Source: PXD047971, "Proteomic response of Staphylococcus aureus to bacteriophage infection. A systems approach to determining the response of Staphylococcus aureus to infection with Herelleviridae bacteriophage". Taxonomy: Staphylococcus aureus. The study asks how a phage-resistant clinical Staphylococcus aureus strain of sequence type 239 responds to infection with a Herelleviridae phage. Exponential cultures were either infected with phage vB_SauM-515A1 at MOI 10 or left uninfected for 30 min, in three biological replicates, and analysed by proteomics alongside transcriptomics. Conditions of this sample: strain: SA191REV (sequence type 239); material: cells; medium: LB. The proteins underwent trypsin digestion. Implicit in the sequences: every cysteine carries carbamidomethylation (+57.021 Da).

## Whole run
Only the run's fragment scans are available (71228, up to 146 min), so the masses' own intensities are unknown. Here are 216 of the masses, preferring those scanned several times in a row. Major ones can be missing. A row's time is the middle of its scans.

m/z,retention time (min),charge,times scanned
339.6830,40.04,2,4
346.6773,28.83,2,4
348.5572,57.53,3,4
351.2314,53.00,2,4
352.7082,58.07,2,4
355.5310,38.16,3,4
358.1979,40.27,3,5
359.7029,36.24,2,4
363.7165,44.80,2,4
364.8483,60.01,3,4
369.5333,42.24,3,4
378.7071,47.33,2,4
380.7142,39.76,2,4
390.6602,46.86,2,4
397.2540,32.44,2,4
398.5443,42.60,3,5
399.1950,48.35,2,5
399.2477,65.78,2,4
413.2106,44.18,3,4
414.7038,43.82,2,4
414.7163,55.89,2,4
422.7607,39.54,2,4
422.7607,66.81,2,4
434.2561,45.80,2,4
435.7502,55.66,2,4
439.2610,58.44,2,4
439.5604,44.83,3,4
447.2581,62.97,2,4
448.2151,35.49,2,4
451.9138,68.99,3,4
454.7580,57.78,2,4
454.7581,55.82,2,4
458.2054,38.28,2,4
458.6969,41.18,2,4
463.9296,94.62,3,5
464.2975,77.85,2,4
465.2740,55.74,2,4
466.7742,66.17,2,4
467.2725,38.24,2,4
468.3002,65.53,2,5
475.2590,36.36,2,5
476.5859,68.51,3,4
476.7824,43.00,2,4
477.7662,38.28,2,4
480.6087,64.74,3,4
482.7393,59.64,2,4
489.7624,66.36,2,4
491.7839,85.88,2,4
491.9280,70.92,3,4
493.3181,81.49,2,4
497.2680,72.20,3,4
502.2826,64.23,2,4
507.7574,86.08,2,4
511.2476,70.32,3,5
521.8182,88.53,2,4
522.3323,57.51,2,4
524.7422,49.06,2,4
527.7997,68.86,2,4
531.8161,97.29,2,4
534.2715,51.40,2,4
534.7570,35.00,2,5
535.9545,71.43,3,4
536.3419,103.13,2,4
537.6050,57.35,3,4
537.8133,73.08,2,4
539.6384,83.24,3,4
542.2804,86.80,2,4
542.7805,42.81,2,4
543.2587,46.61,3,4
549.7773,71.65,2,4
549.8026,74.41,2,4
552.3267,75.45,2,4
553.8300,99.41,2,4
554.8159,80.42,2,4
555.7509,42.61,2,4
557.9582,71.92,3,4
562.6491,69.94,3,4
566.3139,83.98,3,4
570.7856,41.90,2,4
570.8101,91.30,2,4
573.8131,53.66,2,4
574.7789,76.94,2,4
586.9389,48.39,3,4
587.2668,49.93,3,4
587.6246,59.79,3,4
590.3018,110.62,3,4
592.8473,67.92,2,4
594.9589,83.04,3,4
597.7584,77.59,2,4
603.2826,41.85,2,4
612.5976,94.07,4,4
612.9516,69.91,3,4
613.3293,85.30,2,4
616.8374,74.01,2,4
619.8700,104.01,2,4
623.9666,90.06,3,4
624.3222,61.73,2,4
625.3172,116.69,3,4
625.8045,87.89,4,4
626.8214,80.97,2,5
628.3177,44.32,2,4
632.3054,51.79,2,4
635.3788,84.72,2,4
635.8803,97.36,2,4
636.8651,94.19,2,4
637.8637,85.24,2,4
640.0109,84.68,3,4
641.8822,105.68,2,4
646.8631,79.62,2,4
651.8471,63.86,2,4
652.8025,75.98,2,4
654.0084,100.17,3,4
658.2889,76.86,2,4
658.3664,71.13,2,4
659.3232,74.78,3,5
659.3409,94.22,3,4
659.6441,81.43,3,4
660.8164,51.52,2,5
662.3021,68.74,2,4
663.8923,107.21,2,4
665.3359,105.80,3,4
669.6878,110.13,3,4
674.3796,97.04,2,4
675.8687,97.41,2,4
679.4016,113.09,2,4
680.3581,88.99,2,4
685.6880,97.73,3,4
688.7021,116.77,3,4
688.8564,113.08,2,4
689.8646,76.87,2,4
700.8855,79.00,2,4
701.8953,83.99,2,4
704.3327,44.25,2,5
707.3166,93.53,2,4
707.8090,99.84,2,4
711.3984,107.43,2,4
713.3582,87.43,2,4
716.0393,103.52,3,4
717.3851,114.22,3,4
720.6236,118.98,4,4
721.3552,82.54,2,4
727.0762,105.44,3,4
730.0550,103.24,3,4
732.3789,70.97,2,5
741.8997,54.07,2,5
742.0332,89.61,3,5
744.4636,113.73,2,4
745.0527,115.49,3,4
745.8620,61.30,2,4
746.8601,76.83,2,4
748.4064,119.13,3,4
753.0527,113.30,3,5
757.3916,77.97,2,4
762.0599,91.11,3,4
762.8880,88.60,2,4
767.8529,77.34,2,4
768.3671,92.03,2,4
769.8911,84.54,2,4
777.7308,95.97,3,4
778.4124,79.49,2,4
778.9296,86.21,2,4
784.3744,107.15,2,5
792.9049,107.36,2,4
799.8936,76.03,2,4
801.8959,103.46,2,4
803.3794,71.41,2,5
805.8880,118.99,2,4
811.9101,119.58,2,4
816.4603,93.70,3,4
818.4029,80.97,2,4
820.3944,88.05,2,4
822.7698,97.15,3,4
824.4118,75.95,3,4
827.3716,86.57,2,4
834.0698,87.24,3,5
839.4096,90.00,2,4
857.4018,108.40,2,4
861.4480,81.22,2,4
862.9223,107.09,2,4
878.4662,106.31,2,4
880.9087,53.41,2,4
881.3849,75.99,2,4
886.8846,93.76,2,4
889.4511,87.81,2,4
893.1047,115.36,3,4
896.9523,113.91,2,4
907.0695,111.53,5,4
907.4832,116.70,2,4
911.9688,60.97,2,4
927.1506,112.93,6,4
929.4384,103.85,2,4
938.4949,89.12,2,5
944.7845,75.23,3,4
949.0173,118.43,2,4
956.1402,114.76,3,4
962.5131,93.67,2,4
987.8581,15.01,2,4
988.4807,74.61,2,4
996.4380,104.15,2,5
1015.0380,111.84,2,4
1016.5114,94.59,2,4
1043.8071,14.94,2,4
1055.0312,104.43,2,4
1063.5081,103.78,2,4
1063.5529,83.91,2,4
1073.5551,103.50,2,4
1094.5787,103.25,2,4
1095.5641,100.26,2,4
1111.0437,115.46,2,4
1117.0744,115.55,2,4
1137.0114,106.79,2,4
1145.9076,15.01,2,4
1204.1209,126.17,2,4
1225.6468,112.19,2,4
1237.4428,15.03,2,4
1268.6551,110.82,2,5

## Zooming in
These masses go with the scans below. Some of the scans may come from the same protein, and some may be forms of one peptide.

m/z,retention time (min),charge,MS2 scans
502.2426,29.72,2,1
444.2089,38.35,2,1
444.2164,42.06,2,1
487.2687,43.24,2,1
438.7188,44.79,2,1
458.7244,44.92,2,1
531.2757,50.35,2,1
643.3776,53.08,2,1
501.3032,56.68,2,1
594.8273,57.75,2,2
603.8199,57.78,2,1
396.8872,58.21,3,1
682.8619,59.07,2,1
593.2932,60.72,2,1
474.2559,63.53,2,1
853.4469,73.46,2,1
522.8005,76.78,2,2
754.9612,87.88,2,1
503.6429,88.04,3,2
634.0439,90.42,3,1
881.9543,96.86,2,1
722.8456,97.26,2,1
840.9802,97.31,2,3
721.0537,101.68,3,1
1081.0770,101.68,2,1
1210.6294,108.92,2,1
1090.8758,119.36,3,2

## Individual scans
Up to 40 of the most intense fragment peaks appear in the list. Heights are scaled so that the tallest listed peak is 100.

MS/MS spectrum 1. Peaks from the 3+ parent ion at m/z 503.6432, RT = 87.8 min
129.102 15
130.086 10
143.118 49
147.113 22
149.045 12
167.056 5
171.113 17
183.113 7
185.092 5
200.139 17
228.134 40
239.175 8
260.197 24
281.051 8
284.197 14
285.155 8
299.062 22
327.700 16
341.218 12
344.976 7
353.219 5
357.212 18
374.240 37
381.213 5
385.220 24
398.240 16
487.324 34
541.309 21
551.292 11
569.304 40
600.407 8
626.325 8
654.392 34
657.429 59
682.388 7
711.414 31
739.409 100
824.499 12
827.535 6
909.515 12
Best match: IDRPSIGIGLINLK (99%)
Ions assigned:
* 147.113 = y1
* 260.197 = y2
* 374.240 = y3
* 487.324 = y4
* 600.407 = y5
* 657.429 = y6
* 827.535 = y8
* 385.220 = b3
* 569.304 = b5
* 285.155 = b5++
* 682.388 = b6
* 739.409 = b7
* 909.515 = b9
* 129.102 = y1-H2O
* 130.086 = y1-NH3
* 357.212 = y3-NH3
* 551.292 = b5-H2O
* 541.309 = a5
* 654.392 = a6
* 711.414 = a7
* 143.118 = internal-IG-CO
* 171.113 = internal-IG
* 185.092 = internal-PS
* 200.139 = internal-IN-CO
* 228.134 = internal-IN
* 284.197 = internal-IGI
* 341.218 = internal-LIN
* 398.240 = internal-GLIN

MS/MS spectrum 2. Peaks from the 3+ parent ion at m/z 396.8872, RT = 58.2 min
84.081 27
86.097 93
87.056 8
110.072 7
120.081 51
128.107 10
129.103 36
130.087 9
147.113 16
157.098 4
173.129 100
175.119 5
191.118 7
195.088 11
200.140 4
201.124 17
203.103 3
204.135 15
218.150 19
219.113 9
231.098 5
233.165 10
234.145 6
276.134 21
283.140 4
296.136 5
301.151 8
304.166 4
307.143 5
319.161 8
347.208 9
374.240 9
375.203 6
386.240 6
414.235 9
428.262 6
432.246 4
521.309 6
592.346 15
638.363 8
Best match: KGDIITEIDGK (99%)
Ions assigned:
* 147.113 = y1
* 204.135 = y2
* 319.161 = y3
* 432.246 = y4
* 301.151 = b3
* 414.235 = b4
* 129.103 = y1-H2O
* 130.087 = y1-NH3
* 283.140 = b3-H2O
* 386.240 = a4
* 84.081 = immonium K-NH3
* 86.097 = immonium L/I

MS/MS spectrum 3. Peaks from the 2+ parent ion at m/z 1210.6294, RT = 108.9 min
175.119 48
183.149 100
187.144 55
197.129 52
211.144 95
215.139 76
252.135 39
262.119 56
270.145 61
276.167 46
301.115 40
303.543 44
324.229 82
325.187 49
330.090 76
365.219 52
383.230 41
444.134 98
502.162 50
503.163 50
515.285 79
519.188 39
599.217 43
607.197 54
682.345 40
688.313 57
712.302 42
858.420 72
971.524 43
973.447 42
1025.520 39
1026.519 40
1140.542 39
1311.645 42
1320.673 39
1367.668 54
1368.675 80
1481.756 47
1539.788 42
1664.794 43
Best match: AMGNPLGLQFANSVTSGIISASER (60%) or TISGGVYFVKTAEPFEKYVER (15%)
The fragments do not clearly separate these candidates.
Ions assigned for the leading candidate:
* 175.119 = y1
* 1320.673 = y13

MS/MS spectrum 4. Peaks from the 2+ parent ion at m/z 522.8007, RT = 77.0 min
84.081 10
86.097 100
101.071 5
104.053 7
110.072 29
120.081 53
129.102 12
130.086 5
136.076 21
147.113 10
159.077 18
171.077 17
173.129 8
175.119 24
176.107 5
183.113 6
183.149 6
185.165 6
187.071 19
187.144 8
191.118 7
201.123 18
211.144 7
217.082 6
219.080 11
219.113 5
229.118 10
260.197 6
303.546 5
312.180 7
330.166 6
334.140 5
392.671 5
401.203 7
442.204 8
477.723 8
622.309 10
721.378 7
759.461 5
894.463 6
Best match: DAVTDIAVLK (90%)
Ions assigned:
* 147.113 = y1
* 260.197 = y2
* 759.461 = y7
* 187.071 = b2
* 129.102 = y1-H2O
* 130.086 = y1-NH3
* 159.077 = a2
* 330.166 = internal-TDI
* 401.203 = internal-TDIA
* 84.081 = immonium K-NH3
* 86.097 = immonium L/I

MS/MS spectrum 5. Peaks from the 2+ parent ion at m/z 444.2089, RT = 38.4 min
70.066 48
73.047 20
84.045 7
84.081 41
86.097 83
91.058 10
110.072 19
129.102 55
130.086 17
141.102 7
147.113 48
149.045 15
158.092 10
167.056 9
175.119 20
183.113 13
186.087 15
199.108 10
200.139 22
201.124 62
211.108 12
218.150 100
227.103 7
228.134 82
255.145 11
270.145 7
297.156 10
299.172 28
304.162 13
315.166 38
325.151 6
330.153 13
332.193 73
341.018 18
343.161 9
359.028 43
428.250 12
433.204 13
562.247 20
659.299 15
Best match: DIPEEER (90%)
Ions assigned:
* 175.119 = y1
* 304.162 = y2
* 433.204 = y3
* 562.247 = y4
* 659.299 = y5
* 330.153 = y5++
* 158.092 = y1-NH3
* 211.108 = b2-H2O
* 201.124 = a2
* 70.066 = immonium P
* 84.045 = immonium E-H2O
* 86.097 = immonium L/I

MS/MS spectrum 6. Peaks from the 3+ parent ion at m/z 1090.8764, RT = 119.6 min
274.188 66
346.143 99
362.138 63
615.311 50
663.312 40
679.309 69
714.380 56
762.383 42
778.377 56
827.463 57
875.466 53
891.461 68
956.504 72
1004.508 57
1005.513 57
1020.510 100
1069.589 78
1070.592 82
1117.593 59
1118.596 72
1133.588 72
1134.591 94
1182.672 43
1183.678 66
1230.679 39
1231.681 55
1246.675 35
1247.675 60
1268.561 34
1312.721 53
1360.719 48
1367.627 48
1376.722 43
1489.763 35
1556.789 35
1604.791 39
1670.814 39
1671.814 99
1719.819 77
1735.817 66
Best match: unidentified

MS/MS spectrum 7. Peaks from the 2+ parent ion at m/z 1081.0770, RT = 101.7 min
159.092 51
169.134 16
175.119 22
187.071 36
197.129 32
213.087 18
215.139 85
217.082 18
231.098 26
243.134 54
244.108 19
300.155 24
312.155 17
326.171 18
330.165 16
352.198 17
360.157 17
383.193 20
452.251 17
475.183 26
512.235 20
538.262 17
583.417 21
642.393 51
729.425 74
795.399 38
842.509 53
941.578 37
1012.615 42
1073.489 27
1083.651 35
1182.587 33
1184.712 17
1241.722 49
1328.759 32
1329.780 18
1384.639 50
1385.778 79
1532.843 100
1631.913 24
Best match: GELTEVFGSGTAAVISPVGTLR (99%)
Ions assigned:
* 175.119 = y1
* 642.393 = y6
* 729.425 = y7
* 842.509 = y8
* 941.578 = y9
* 1012.615 = y10
* 1083.651 = y11
* 1241.722 = y13
* 1328.759 = y14
* 1385.778 = y15
* 1532.843 = y16
* 1631.913 = y17
* 187.071 = b2
* 300.155 = b3
* 383.193 = b4-H2O
* 512.235 = b5-H2O
* 169.134 = internal-PV-CO
* 197.129 = internal-PV
* 213.087 = internal-TE-H2O
* 231.098 = internal-TE
* 243.134 = internal-EL
* 312.155 = internal-TEV-H2O
* 330.165 = internal-TEV
Likely interfering peptide: TIHEGTGAGSDFLGWVDLPVDYDKEEFSR, charge 3, m/z 1080.84; its peaks: b2 215.139, b3 352.198, b5 538.262, y6 795.399, y8 1073.489, y11 1384.639

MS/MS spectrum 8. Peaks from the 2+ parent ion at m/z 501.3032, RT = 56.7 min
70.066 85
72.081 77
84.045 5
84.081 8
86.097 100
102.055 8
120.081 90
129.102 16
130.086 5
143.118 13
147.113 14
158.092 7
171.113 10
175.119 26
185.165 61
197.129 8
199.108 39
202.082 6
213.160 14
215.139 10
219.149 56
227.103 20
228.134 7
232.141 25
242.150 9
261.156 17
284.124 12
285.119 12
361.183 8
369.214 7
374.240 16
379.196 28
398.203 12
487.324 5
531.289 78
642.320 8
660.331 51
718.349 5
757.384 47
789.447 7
Best match: VLNSTILNK (99%)
Ions assigned:
* 147.113 = y1
* 261.156 = y2
* 374.240 = y3
* 487.324 = y4
* 789.447 = y7
* 213.160 = b2
* 129.102 = y1-H2O
* 130.086 = y1-NH3
* 185.165 = a2
* 72.081 = immonium V
* 84.081 = immonium K-NH3
* 86.097 = immonium L/I
Likely interfering peptide: FVPEGIEGR, charge 2, m/z 502.26; its peaks: y1 175.119, y2 232.141, y3 361.183, y5 531.289, y6 660.331, y7 757.384

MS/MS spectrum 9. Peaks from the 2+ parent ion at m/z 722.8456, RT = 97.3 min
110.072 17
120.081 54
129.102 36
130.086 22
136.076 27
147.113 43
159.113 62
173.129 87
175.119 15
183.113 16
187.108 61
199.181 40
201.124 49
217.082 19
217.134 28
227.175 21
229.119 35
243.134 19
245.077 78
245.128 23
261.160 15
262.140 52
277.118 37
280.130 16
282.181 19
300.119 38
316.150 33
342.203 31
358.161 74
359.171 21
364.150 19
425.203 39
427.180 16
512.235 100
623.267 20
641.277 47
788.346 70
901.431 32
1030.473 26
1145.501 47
Best match: VSIDELFESYDK (99%)
Ions assigned:
* 147.113 = y1
* 262.140 = y2
* 425.203 = y3
* 512.235 = y4
* 641.277 = y5
* 788.346 = y6
* 901.431 = y7
* 1030.473 = y8
* 1145.501 = y9
* 187.108 = b2
* 129.102 = y1-H2O
* 130.086 = y1-NH3
* 623.267 = y5-H2O
* 282.181 = b3-H2O
* 159.113 = a2
* 173.129 = internal-SI-CO
* 183.113 = internal-SI-H2O
* 201.124 = internal-SI
* 217.082 = internal-ES
* 229.119 = internal-ID
* 243.134 = internal-EL
* 245.077 = internal-DE
* 261.160 = internal-LF
* 277.118 = internal-FE
* 316.150 = internal-SID
* 358.161 = internal-IDE
* 364.150 = internal-FES
* 120.081 = immonium F
* 136.076 = immonium Y

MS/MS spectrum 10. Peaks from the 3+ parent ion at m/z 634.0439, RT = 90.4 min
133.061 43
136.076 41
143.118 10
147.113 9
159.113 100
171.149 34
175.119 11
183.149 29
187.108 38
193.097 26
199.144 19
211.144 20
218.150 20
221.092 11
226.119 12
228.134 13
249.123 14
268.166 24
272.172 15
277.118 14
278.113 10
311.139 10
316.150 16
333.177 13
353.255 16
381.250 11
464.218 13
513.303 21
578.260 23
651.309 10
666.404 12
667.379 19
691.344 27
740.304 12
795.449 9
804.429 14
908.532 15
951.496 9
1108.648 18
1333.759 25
Best match: VVASPLPQSILEHQLIR (90%)
Ions assigned:
* 175.119 = y1
* 666.404 = y5
* 795.449 = y6
* 908.532 = y7
* 1108.648 = y9
* 1333.759 = y11
* 667.379 = y11++
* 199.144 = b2
* 171.149 = a2

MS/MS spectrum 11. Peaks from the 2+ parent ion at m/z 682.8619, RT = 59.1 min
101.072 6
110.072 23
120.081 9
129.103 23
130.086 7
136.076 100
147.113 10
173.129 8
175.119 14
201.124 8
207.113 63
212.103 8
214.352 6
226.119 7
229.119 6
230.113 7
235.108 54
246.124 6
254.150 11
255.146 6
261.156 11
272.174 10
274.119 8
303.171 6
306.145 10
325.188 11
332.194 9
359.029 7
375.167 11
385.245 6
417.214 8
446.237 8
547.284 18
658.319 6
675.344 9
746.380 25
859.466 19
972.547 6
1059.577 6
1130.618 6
Best match: YAASLLAQTNANK (99%)
Ions assigned:
* 147.113 = y1
* 261.156 = y2
* 332.194 = y3
* 446.237 = y4
* 547.284 = y5
* 675.344 = y6
* 746.380 = y7
* 859.466 = y8
* 972.547 = y9
* 1059.577 = y10
* 1130.618 = y11
* 235.108 = b2
* 306.145 = b3
* 129.103 = y1-H2O
* 130.086 = y1-NH3
* 658.319 = y6-NH3
* 375.167 = b4-H2O
* 207.113 = a2
* 173.129 = internal-SL-CO
* 201.124 = internal-SL
* 212.103 = internal-QT-H2O
* 230.113 = internal-QT
* 385.245 = internal-ASLL
* 101.072 = immonium Q
* 136.076 = immonium Y

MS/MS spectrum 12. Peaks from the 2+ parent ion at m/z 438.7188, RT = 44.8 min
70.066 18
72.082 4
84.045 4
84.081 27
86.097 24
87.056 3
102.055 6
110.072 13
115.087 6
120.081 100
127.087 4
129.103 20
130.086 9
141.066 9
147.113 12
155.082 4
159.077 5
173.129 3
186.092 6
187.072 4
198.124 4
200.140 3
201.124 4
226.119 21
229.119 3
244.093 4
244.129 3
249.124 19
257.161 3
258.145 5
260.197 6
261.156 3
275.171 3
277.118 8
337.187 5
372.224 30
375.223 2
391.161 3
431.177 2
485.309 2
Best match: ADSDIDLK (98%)
Ions assigned:
* 147.113 = y1
* 260.197 = y2
* 375.223 = y3
* 187.072 = b2
* 129.103 = y1-H2O
* 130.086 = y1-NH3
* 159.077 = a2
* 84.081 = immonium K-NH3
* 86.097 = immonium L/I

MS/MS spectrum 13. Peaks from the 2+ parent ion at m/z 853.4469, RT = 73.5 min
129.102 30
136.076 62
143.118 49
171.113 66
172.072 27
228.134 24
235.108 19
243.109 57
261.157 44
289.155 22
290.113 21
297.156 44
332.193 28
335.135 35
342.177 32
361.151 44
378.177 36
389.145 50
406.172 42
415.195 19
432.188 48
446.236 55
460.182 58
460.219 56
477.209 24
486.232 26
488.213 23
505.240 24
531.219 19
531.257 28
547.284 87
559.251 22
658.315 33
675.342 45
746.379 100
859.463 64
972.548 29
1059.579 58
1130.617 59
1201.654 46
Compared with scan 11, this peptide measures about 341.17 Da heavier. Shared peaks include that scan's y4, y5, y6, y7, y8, y9, y10 and y11.
Best match: VAGNYAASLLAQTNANK (99%)
Ions assigned:
* 261.157 = y2
* 332.193 = y3
* 446.236 = y4
* 547.284 = y5
* 675.342 = y6
* 746.379 = y7
* 859.463 = y8
* 972.548 = y9
* 1059.579 = y10
* 1130.617 = y11
* 1201.654 = y12
* 171.113 = b2
* 228.134 = b3
* 342.177 = b4
* 505.240 = b5
* 129.102 = y1-H2O
* 658.315 = y6-NH3
* 488.213 = b5-NH3
* 559.251 = b6-NH3
* 143.118 = a2
* 172.072 = internal-GN
* 235.108 = internal-YA
* 243.109 = internal-AGN
* 335.135 = internal-GNY
* 406.172 = internal-AGNY
* 415.195 = internal-AQTN
* 136.076 = immonium Y

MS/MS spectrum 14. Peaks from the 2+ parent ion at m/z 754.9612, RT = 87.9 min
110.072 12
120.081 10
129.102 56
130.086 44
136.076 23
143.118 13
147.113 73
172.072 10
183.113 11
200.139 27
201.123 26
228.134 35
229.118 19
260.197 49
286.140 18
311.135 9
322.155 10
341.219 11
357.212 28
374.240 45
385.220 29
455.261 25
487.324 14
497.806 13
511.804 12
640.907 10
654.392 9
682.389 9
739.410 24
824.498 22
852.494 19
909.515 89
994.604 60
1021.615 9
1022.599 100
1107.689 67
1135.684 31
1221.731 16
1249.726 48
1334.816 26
Same neutral mass as scan 1, at another charge and at about the same time. Recurring here: that scan's b3, b6, b7, b9, y1, y2, y3 and y4.
Best match: IDRPSIGIGLINLK (99%)
Ions assigned:
* 147.113 = y1
* 260.197 = y2
* 374.240 = y3
* 487.324 = y4
* 640.907 = y12++
* 229.118 = b2
* 385.220 = b3
* 682.389 = b6
* 739.410 = b7
* 852.494 = b8
* 909.515 = b9
* 455.261 = b9++
* 1022.599 = b10
* 511.804 = b10++
* 1135.684 = b11
* 1249.726 = b12
* 129.102 = y1-H2O
* 130.086 = y1-NH3
* 357.212 = y3-NH3
* 201.123 = a2
* 654.392 = a6
* 824.498 = a8
* 994.604 = a10
* 1107.689 = a11
* 1221.731 = a12
* 200.139 = internal-IN-CO
* 228.134 = internal-IN
* 341.219 = internal-LIN

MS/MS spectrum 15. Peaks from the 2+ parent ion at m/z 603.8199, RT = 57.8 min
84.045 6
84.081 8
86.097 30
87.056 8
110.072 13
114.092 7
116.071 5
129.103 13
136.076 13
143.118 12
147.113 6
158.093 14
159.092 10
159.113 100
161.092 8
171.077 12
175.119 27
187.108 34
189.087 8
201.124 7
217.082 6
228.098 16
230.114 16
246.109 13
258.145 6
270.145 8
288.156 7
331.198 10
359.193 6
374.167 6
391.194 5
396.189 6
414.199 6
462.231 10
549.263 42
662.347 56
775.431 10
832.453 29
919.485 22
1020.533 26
Best match: SVTSGIISASER (99%)
Ions assigned:
* 175.119 = y1
* 391.194 = y3
* 462.231 = y4
* 549.263 = y5
* 662.347 = y6
* 775.431 = y7
* 832.453 = y8
* 919.485 = y9
* 1020.533 = y10
* 187.108 = b2
* 288.156 = b3
* 158.093 = y1-NH3
* 374.167 = y3-NH3
* 270.145 = b3-H2O
* 414.199 = b5-H2O
* 159.113 = a2
* 161.092 = internal-TS-CO
* 171.077 = internal-TS-H2O
* 189.087 = internal-TS
* 201.124 = internal-VT
* 217.082 = internal-SE
* 228.098 = internal-TSG-H2O
* 246.109 = internal-TSG
* 258.145 = internal-SGI
* 359.193 = internal-TSGI
* 84.045 = immonium E-H2O
* 86.097 = immonium L/I

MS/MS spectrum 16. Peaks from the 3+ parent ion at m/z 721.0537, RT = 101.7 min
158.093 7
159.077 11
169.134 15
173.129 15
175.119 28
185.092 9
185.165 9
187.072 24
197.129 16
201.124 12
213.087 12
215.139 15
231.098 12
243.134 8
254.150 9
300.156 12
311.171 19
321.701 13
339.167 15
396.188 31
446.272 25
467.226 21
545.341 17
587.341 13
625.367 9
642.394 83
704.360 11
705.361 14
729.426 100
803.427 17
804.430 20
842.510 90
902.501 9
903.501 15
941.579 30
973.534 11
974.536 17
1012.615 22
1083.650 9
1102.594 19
Same neutral mass as scan 7, in a different charge state and at about the same time. The peaks in common include that scan's b3, y1, y6, y7, y8, y9, y10 and y11.
Best match: GELTEVFGSGTAAVISPVGTLR (99%)
Ions assigned:
* 175.119 = y1
* 446.272 = y4
* 545.341 = y5
* 642.394 = y6
* 321.701 = y6++
* 729.426 = y7
* 842.510 = y8
* 941.579 = y9
* 1012.615 = y10
* 1083.650 = y11
* 187.072 = b2
* 300.156 = b3
* 158.093 = y1-NH3
* 625.367 = y6-NH3
* 159.077 = a2
* 169.134 = internal-PV-CO
* 173.129 = internal-IS-CO
* 185.092 = internal-SP
* 197.129 = internal-PV
* 201.124 = internal-IS
* 213.087 = internal-TE-H2O
* 215.139 = internal-LT
* 231.098 = internal-TE
* 243.134 = internal-EL
* 254.150 = internal-PVG

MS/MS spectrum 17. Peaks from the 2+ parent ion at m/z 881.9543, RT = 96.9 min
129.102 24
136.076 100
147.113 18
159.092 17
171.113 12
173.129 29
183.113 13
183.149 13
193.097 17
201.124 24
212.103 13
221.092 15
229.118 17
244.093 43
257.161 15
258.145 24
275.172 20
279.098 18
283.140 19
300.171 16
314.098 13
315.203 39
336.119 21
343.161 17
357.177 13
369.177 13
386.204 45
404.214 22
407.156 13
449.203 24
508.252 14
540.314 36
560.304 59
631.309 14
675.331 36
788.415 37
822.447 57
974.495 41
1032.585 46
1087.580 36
Best match: LGYDQVLWLDGVEQK (99%)
Ions assigned:
* 147.113 = y1
* 275.172 = y2
* 404.214 = y3
* 560.304 = y5
* 675.331 = y6
* 788.415 = y7
* 974.495 = y8
* 1087.580 = y9
* 171.113 = b2
* 449.203 = b4
* 129.102 = y1-H2O
* 257.161 = y2-H2O
* 258.145 = y2-NH3
* 386.204 = y3-H2O
* 193.097 = internal-GY-CO
* 201.124 = internal-LD-CO
* 221.092 = internal-GY
* 229.118 = internal-LD
* 244.093 = internal-DQ
* 279.098 = internal-YD
* 300.171 = internal-LW
* 336.119 = internal-GYD
* 343.161 = internal-DQV
* 357.177 = internal-VEQ
* 407.156 = internal-YDQ
* 136.076 = immonium Y
* 159.092 = immonium W

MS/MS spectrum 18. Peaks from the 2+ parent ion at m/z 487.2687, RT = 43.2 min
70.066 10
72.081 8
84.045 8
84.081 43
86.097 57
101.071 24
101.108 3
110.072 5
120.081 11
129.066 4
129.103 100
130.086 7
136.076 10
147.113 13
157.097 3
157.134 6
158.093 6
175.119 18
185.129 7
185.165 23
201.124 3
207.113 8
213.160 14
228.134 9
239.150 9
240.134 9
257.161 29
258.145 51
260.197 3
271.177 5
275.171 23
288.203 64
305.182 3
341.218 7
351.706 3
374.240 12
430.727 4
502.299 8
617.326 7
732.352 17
Best match: IKDDVDLR (65%) or LKDDVDLR (35%)
The sequence fits with Ile and with Leu.
Ions assigned for the leading candidate:
* 175.119 = y1
* 288.203 = y2
* 502.299 = y4
* 617.326 = y5
* 732.352 = y6
* 430.727 = y7++
* 158.093 = y1-NH3
* 271.177 = y2-NH3
* 72.081 = immonium V
* 84.081 = immonium K-NH3
* 86.097 = immonium L/I
* 101.108 = immonium K

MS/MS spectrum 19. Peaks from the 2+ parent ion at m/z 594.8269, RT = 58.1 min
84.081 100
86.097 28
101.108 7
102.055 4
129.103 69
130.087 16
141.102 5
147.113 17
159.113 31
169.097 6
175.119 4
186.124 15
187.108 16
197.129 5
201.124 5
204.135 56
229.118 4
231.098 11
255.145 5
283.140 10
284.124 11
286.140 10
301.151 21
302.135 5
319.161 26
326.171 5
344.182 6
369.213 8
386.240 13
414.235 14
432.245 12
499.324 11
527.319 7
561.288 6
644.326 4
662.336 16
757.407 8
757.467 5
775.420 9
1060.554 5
The same neutral mass as scan 2, in a different charge state and at about the same time. Recurring here: that scan's b3, b4, y1, y2, y3 and y4.
Best match: KGDIITEIDGK (99%)
Ions assigned:
* 147.113 = y1
* 204.135 = y2
* 319.161 = y3
* 432.245 = y4
* 561.288 = y5
* 662.336 = y6
* 775.420 = y7
* 1060.554 = y10
* 186.124 = b2
* 301.151 = b3
* 414.235 = b4
* 527.319 = b5
* 757.407 = b7
* 129.103 = y1-H2O
* 130.087 = y1-NH3
* 187.108 = y2-NH3
* 302.135 = y3-NH3
* 644.326 = y6-H2O
* 169.097 = b2-NH3
* 283.140 = b3-H2O
* 284.124 = b3-NH3
* 101.108 = a1
* 386.240 = a4
* 499.324 = a5
* 201.124 = internal-DI-CO
* 229.118 = internal-DI
* 231.098 = internal-TE
* 286.140 = internal-GDI
* 326.171 = internal-ITE-H2O
* 344.182 = internal-ITE
* 84.081 = immonium K-NH3
* 86.097 = immonium L/I
* 102.055 = immonium E

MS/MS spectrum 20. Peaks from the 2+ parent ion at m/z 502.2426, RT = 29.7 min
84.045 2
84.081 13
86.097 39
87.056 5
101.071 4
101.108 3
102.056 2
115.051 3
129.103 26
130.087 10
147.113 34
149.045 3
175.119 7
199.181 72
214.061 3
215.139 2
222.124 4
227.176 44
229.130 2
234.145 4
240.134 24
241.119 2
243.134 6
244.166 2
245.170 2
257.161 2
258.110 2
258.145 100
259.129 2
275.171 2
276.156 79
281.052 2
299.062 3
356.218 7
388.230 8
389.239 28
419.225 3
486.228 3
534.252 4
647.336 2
Best match: GGNQLDGQSK (99%)
Ions assigned:
* 147.113 = y1
* 234.145 = y2
* 419.225 = y4
* 534.252 = y5
* 647.336 = y6
* 115.051 = b2
* 129.103 = y1-H2O
* 130.087 = y1-NH3
* 87.056 = a2
* 84.045 = immonium Q-NH3
* 84.081 = immonium K-NH3
* 86.097 = immonium L/I
* 101.071 = immonium Q
* 101.108 = immonium K

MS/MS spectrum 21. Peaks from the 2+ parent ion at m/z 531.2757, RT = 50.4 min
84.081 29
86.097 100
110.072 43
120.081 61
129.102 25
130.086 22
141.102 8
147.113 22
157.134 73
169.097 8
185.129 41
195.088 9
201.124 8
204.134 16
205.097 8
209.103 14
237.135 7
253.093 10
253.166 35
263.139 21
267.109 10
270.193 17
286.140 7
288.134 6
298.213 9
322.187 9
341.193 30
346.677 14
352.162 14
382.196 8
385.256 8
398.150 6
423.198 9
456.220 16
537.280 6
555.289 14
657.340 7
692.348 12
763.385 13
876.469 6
Best match: FGTVHEMIK (90%)
Ions assigned:
* 147.113 = y1
* 657.340 = y5
* 205.097 = b2
* 129.102 = y1-H2O
* 130.086 = y1-NH3
* 288.134 = b3-H2O
* 398.150 = internal-HEM
* 84.081 = immonium K-NH3
* 86.097 = immonium L/I
* 110.072 = immonium H
* 120.081 = immonium F

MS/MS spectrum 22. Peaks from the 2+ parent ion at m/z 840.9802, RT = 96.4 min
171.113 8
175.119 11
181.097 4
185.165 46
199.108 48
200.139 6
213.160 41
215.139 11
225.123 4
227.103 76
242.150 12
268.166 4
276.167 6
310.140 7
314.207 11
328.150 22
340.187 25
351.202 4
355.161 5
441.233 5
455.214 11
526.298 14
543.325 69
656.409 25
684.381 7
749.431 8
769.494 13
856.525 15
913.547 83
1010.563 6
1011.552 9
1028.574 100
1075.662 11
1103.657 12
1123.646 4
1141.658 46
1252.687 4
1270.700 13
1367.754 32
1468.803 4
Best match: VITPELN[Deamidated]GSILPGITR (99%)
Ions assigned:
* 175.119 = y1
* 276.167 = y2
* 543.325 = y5
* 656.409 = y6
* 769.494 = y7
* 856.525 = y8
* 913.547 = y9
* 1028.574 = y10
* 1141.658 = y11
* 1270.700 = y12
* 1367.754 = y13
* 684.381 = y13++
* 1468.803 = y14
* 213.160 = b2
* 314.207 = b3
* 526.298 = y5-NH3
* 1010.563 = y10-H2O
* 1011.552 = y10-NH3
* 1123.646 = y11-H2O
* 1252.687 = y12-H2O
* 185.165 = a2
* 171.113 = internal-GI
* 181.097 = internal-TP-H2O
* 199.108 = internal-TP
* 215.139 = internal-IT
* 227.103 = internal-PE
* 268.166 = internal-LPG
* 310.140 = internal-TPE-H2O
* 328.150 = internal-TPE
* 340.187 = internal-PEL
* 441.233 = internal-ITPE
* 455.214 = internal-PELN[Deamidated]

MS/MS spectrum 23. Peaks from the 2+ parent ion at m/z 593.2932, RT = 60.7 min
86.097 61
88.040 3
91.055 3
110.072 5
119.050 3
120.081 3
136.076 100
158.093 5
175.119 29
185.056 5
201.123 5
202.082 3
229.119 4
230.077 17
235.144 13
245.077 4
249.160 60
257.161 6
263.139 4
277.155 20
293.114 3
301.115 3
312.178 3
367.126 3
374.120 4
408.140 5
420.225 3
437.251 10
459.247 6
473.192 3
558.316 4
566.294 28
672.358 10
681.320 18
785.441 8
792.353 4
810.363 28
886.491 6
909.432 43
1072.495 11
Best match: IYVEDEYVR (99%)
Ions assigned:
* 175.119 = y1
* 437.251 = y3
* 566.294 = y4
* 681.320 = y5
* 810.363 = y6
* 909.432 = y7
* 1072.495 = y8
* 277.155 = b2
* 158.093 = y1-NH3
* 257.161 = y2-NH3
* 420.225 = y3-NH3
* 792.353 = y6-H2O
* 249.160 = a2
* 201.123 = internal-VE-CO
* 229.119 = internal-VE
* 235.144 = internal-YV-CO
* 245.077 = internal-ED
* 263.139 = internal-YV
* 293.114 = internal-EY
* 374.120 = internal-EDE
* 408.140 = internal-DEY
* 86.097 = immonium L/I
* 88.040 = immonium D
* 136.076 = immonium Y

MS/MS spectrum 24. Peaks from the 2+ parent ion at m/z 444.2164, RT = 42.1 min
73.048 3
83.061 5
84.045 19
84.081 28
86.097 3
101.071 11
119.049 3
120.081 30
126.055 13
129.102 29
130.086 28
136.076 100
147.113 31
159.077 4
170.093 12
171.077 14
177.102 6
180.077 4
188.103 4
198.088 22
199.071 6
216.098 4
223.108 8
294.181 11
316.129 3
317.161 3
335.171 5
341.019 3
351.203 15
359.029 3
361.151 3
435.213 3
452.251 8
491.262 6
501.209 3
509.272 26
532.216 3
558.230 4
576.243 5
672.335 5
Best match: SQYAAYGK (50%)
Ions assigned:
* 147.113 = y1
* 509.272 = y5
* 672.335 = y6
* 216.098 = b2
* 129.102 = y1-H2O
* 130.086 = y1-NH3
* 198.088 = b2-H2O
* 199.071 = b2-NH3
* 361.151 = b3-H2O
* 188.103 = a2
* 435.213 = p-H2O++
* 84.045 = immonium Q-NH3
* 84.081 = immonium K-NH3
* 101.071 = immonium Q
* 136.076 = immonium Y

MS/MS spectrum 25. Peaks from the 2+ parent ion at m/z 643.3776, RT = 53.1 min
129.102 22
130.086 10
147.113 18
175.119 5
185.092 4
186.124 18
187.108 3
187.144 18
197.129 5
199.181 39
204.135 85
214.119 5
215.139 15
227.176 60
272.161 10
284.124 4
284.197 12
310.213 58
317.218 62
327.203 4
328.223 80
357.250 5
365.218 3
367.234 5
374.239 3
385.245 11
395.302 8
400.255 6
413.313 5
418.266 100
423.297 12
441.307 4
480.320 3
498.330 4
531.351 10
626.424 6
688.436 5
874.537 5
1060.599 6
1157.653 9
Best match: KPGESVTVTVIR (90%)
Ions assigned:
* 175.119 = y1
* 688.436 = y6
* 874.537 = y8
* 1060.599 = y10
* 1157.653 = y11

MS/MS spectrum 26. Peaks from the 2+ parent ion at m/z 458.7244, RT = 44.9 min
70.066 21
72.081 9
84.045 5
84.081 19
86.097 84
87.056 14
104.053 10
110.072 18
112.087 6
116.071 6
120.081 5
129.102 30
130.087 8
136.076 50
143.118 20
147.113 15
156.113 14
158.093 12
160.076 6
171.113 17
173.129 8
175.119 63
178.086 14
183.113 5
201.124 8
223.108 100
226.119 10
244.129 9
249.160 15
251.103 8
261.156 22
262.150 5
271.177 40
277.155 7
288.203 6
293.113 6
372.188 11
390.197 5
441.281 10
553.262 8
Best match: SYLYENK (99%)
Ions assigned:
* 147.113 = y1
* 261.156 = y2
* 390.197 = y3
* 553.262 = y4
* 251.103 = b2
* 129.102 = y1-H2O
* 130.087 = y1-NH3
* 244.129 = y2-NH3
* 372.188 = y3-H2O
* 223.108 = a2
* 249.160 = internal-YL-CO
* 277.155 = internal-YL
* 293.113 = internal-YE
* 84.045 = immonium E-H2O
* 84.081 = immonium K-NH3
* 86.097 = immonium L/I
* 87.056 = immonium N
* 136.076 = immonium Y

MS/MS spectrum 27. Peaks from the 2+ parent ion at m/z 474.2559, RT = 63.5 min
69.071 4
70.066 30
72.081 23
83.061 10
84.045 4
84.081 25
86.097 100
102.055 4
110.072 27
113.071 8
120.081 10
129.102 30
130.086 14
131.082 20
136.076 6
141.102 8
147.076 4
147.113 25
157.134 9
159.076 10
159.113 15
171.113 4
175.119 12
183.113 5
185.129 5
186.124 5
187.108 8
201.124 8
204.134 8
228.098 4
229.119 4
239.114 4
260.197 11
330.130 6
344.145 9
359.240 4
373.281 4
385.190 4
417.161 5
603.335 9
Best match: ASSVDDLLK (99%)
Ions assigned:
* 147.113 = y1
* 260.197 = y2
* 373.281 = y3
* 603.335 = y5
* 159.076 = b2
* 129.102 = y1-H2O
* 130.086 = y1-NH3
* 228.098 = b3-H2O
* 131.082 = a2
* 159.113 = internal-SV-CO
* 187.108 = internal-SV
* 201.124 = internal-DL-CO
* 229.119 = internal-DL
* 330.130 = internal-VDD
* 344.145 = internal-DDL
* 417.161 = internal-SVDD
* 72.081 = immonium V
* 84.081 = immonium K-NH3
* 86.097 = immonium L/I

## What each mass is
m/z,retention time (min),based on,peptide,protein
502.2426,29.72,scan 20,GGNQLDGQSK,degP
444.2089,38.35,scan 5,DIPEEER,degP
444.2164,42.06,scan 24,SQYAAYGK (uncertain),"GC of Bos taurus, a contaminant, if the peptide is right"
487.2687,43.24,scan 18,IKDDVDLR (I or L uncertain),degP
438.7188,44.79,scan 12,ADSDIDLK,degP
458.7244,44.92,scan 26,SYLYENK,degP
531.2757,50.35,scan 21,FGTVHEMIK,degP
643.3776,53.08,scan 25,KPGESVTVTVIR,degP
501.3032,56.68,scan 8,VLNSTILNK,degP
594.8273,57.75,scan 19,KGDIITEIDGK,degP
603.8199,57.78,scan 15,SVTSGIISASER,degP
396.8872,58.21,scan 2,KGDIITEIDGK,degP
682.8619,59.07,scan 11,YAASLLAQTNANK,ilvE
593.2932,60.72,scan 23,IYVEDEYVR,ilvE
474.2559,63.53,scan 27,ASSVDDLLK,degP
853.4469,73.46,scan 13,VAGNYAASLLAQTNANK,ilvE
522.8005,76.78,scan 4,DAVTDIAVLK,degP
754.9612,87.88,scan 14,IDRPSIGIGLINLK,degP
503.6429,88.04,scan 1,IDRPSIGIGLINLK,degP
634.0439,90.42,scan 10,VVASPLPQSILEHQLIR,arcC2
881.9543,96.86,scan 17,LGYDQVLWLDGVEQK,ilvE
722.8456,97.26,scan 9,VSIDELFESYDK,ilvE
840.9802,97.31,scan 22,VITPELN[Deamidated]GSILPGITR,ilvE
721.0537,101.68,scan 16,GELTEVFGSGTAAVISPVGTLR,ilvE
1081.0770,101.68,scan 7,GELTEVFGSGTAAVISPVGTLR,ilvE
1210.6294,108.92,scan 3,AMGNPLGLQFANSVTSGIISASER (uncertain),"degP, if the peptide is right"
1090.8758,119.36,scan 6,unknown,-

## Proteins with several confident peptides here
- Scans 1, 2, 4, 5, 8, 12, 14, 15, 18, 19, 20, 21, 25, 26 and 27: 13 peptides of Serine protease HtrA-like (degP, A0A811I6S9). These scans cover residues 51-59, 71-80, 82-90, 105-113, 170-179, 217-228, 304-324, 340-358 and 360-386 of its 424 residues. Scan 3 may belong here too.
- Scans 7, 9, 11, 13, 16, 17, 22 and 23: 7 peptides of Probable branched-chain-amino-acid aminotransferase (ilvE, P63512). These scans cover residues 178-186, 197-228, 246-261 and 280-313 of its 358 residues.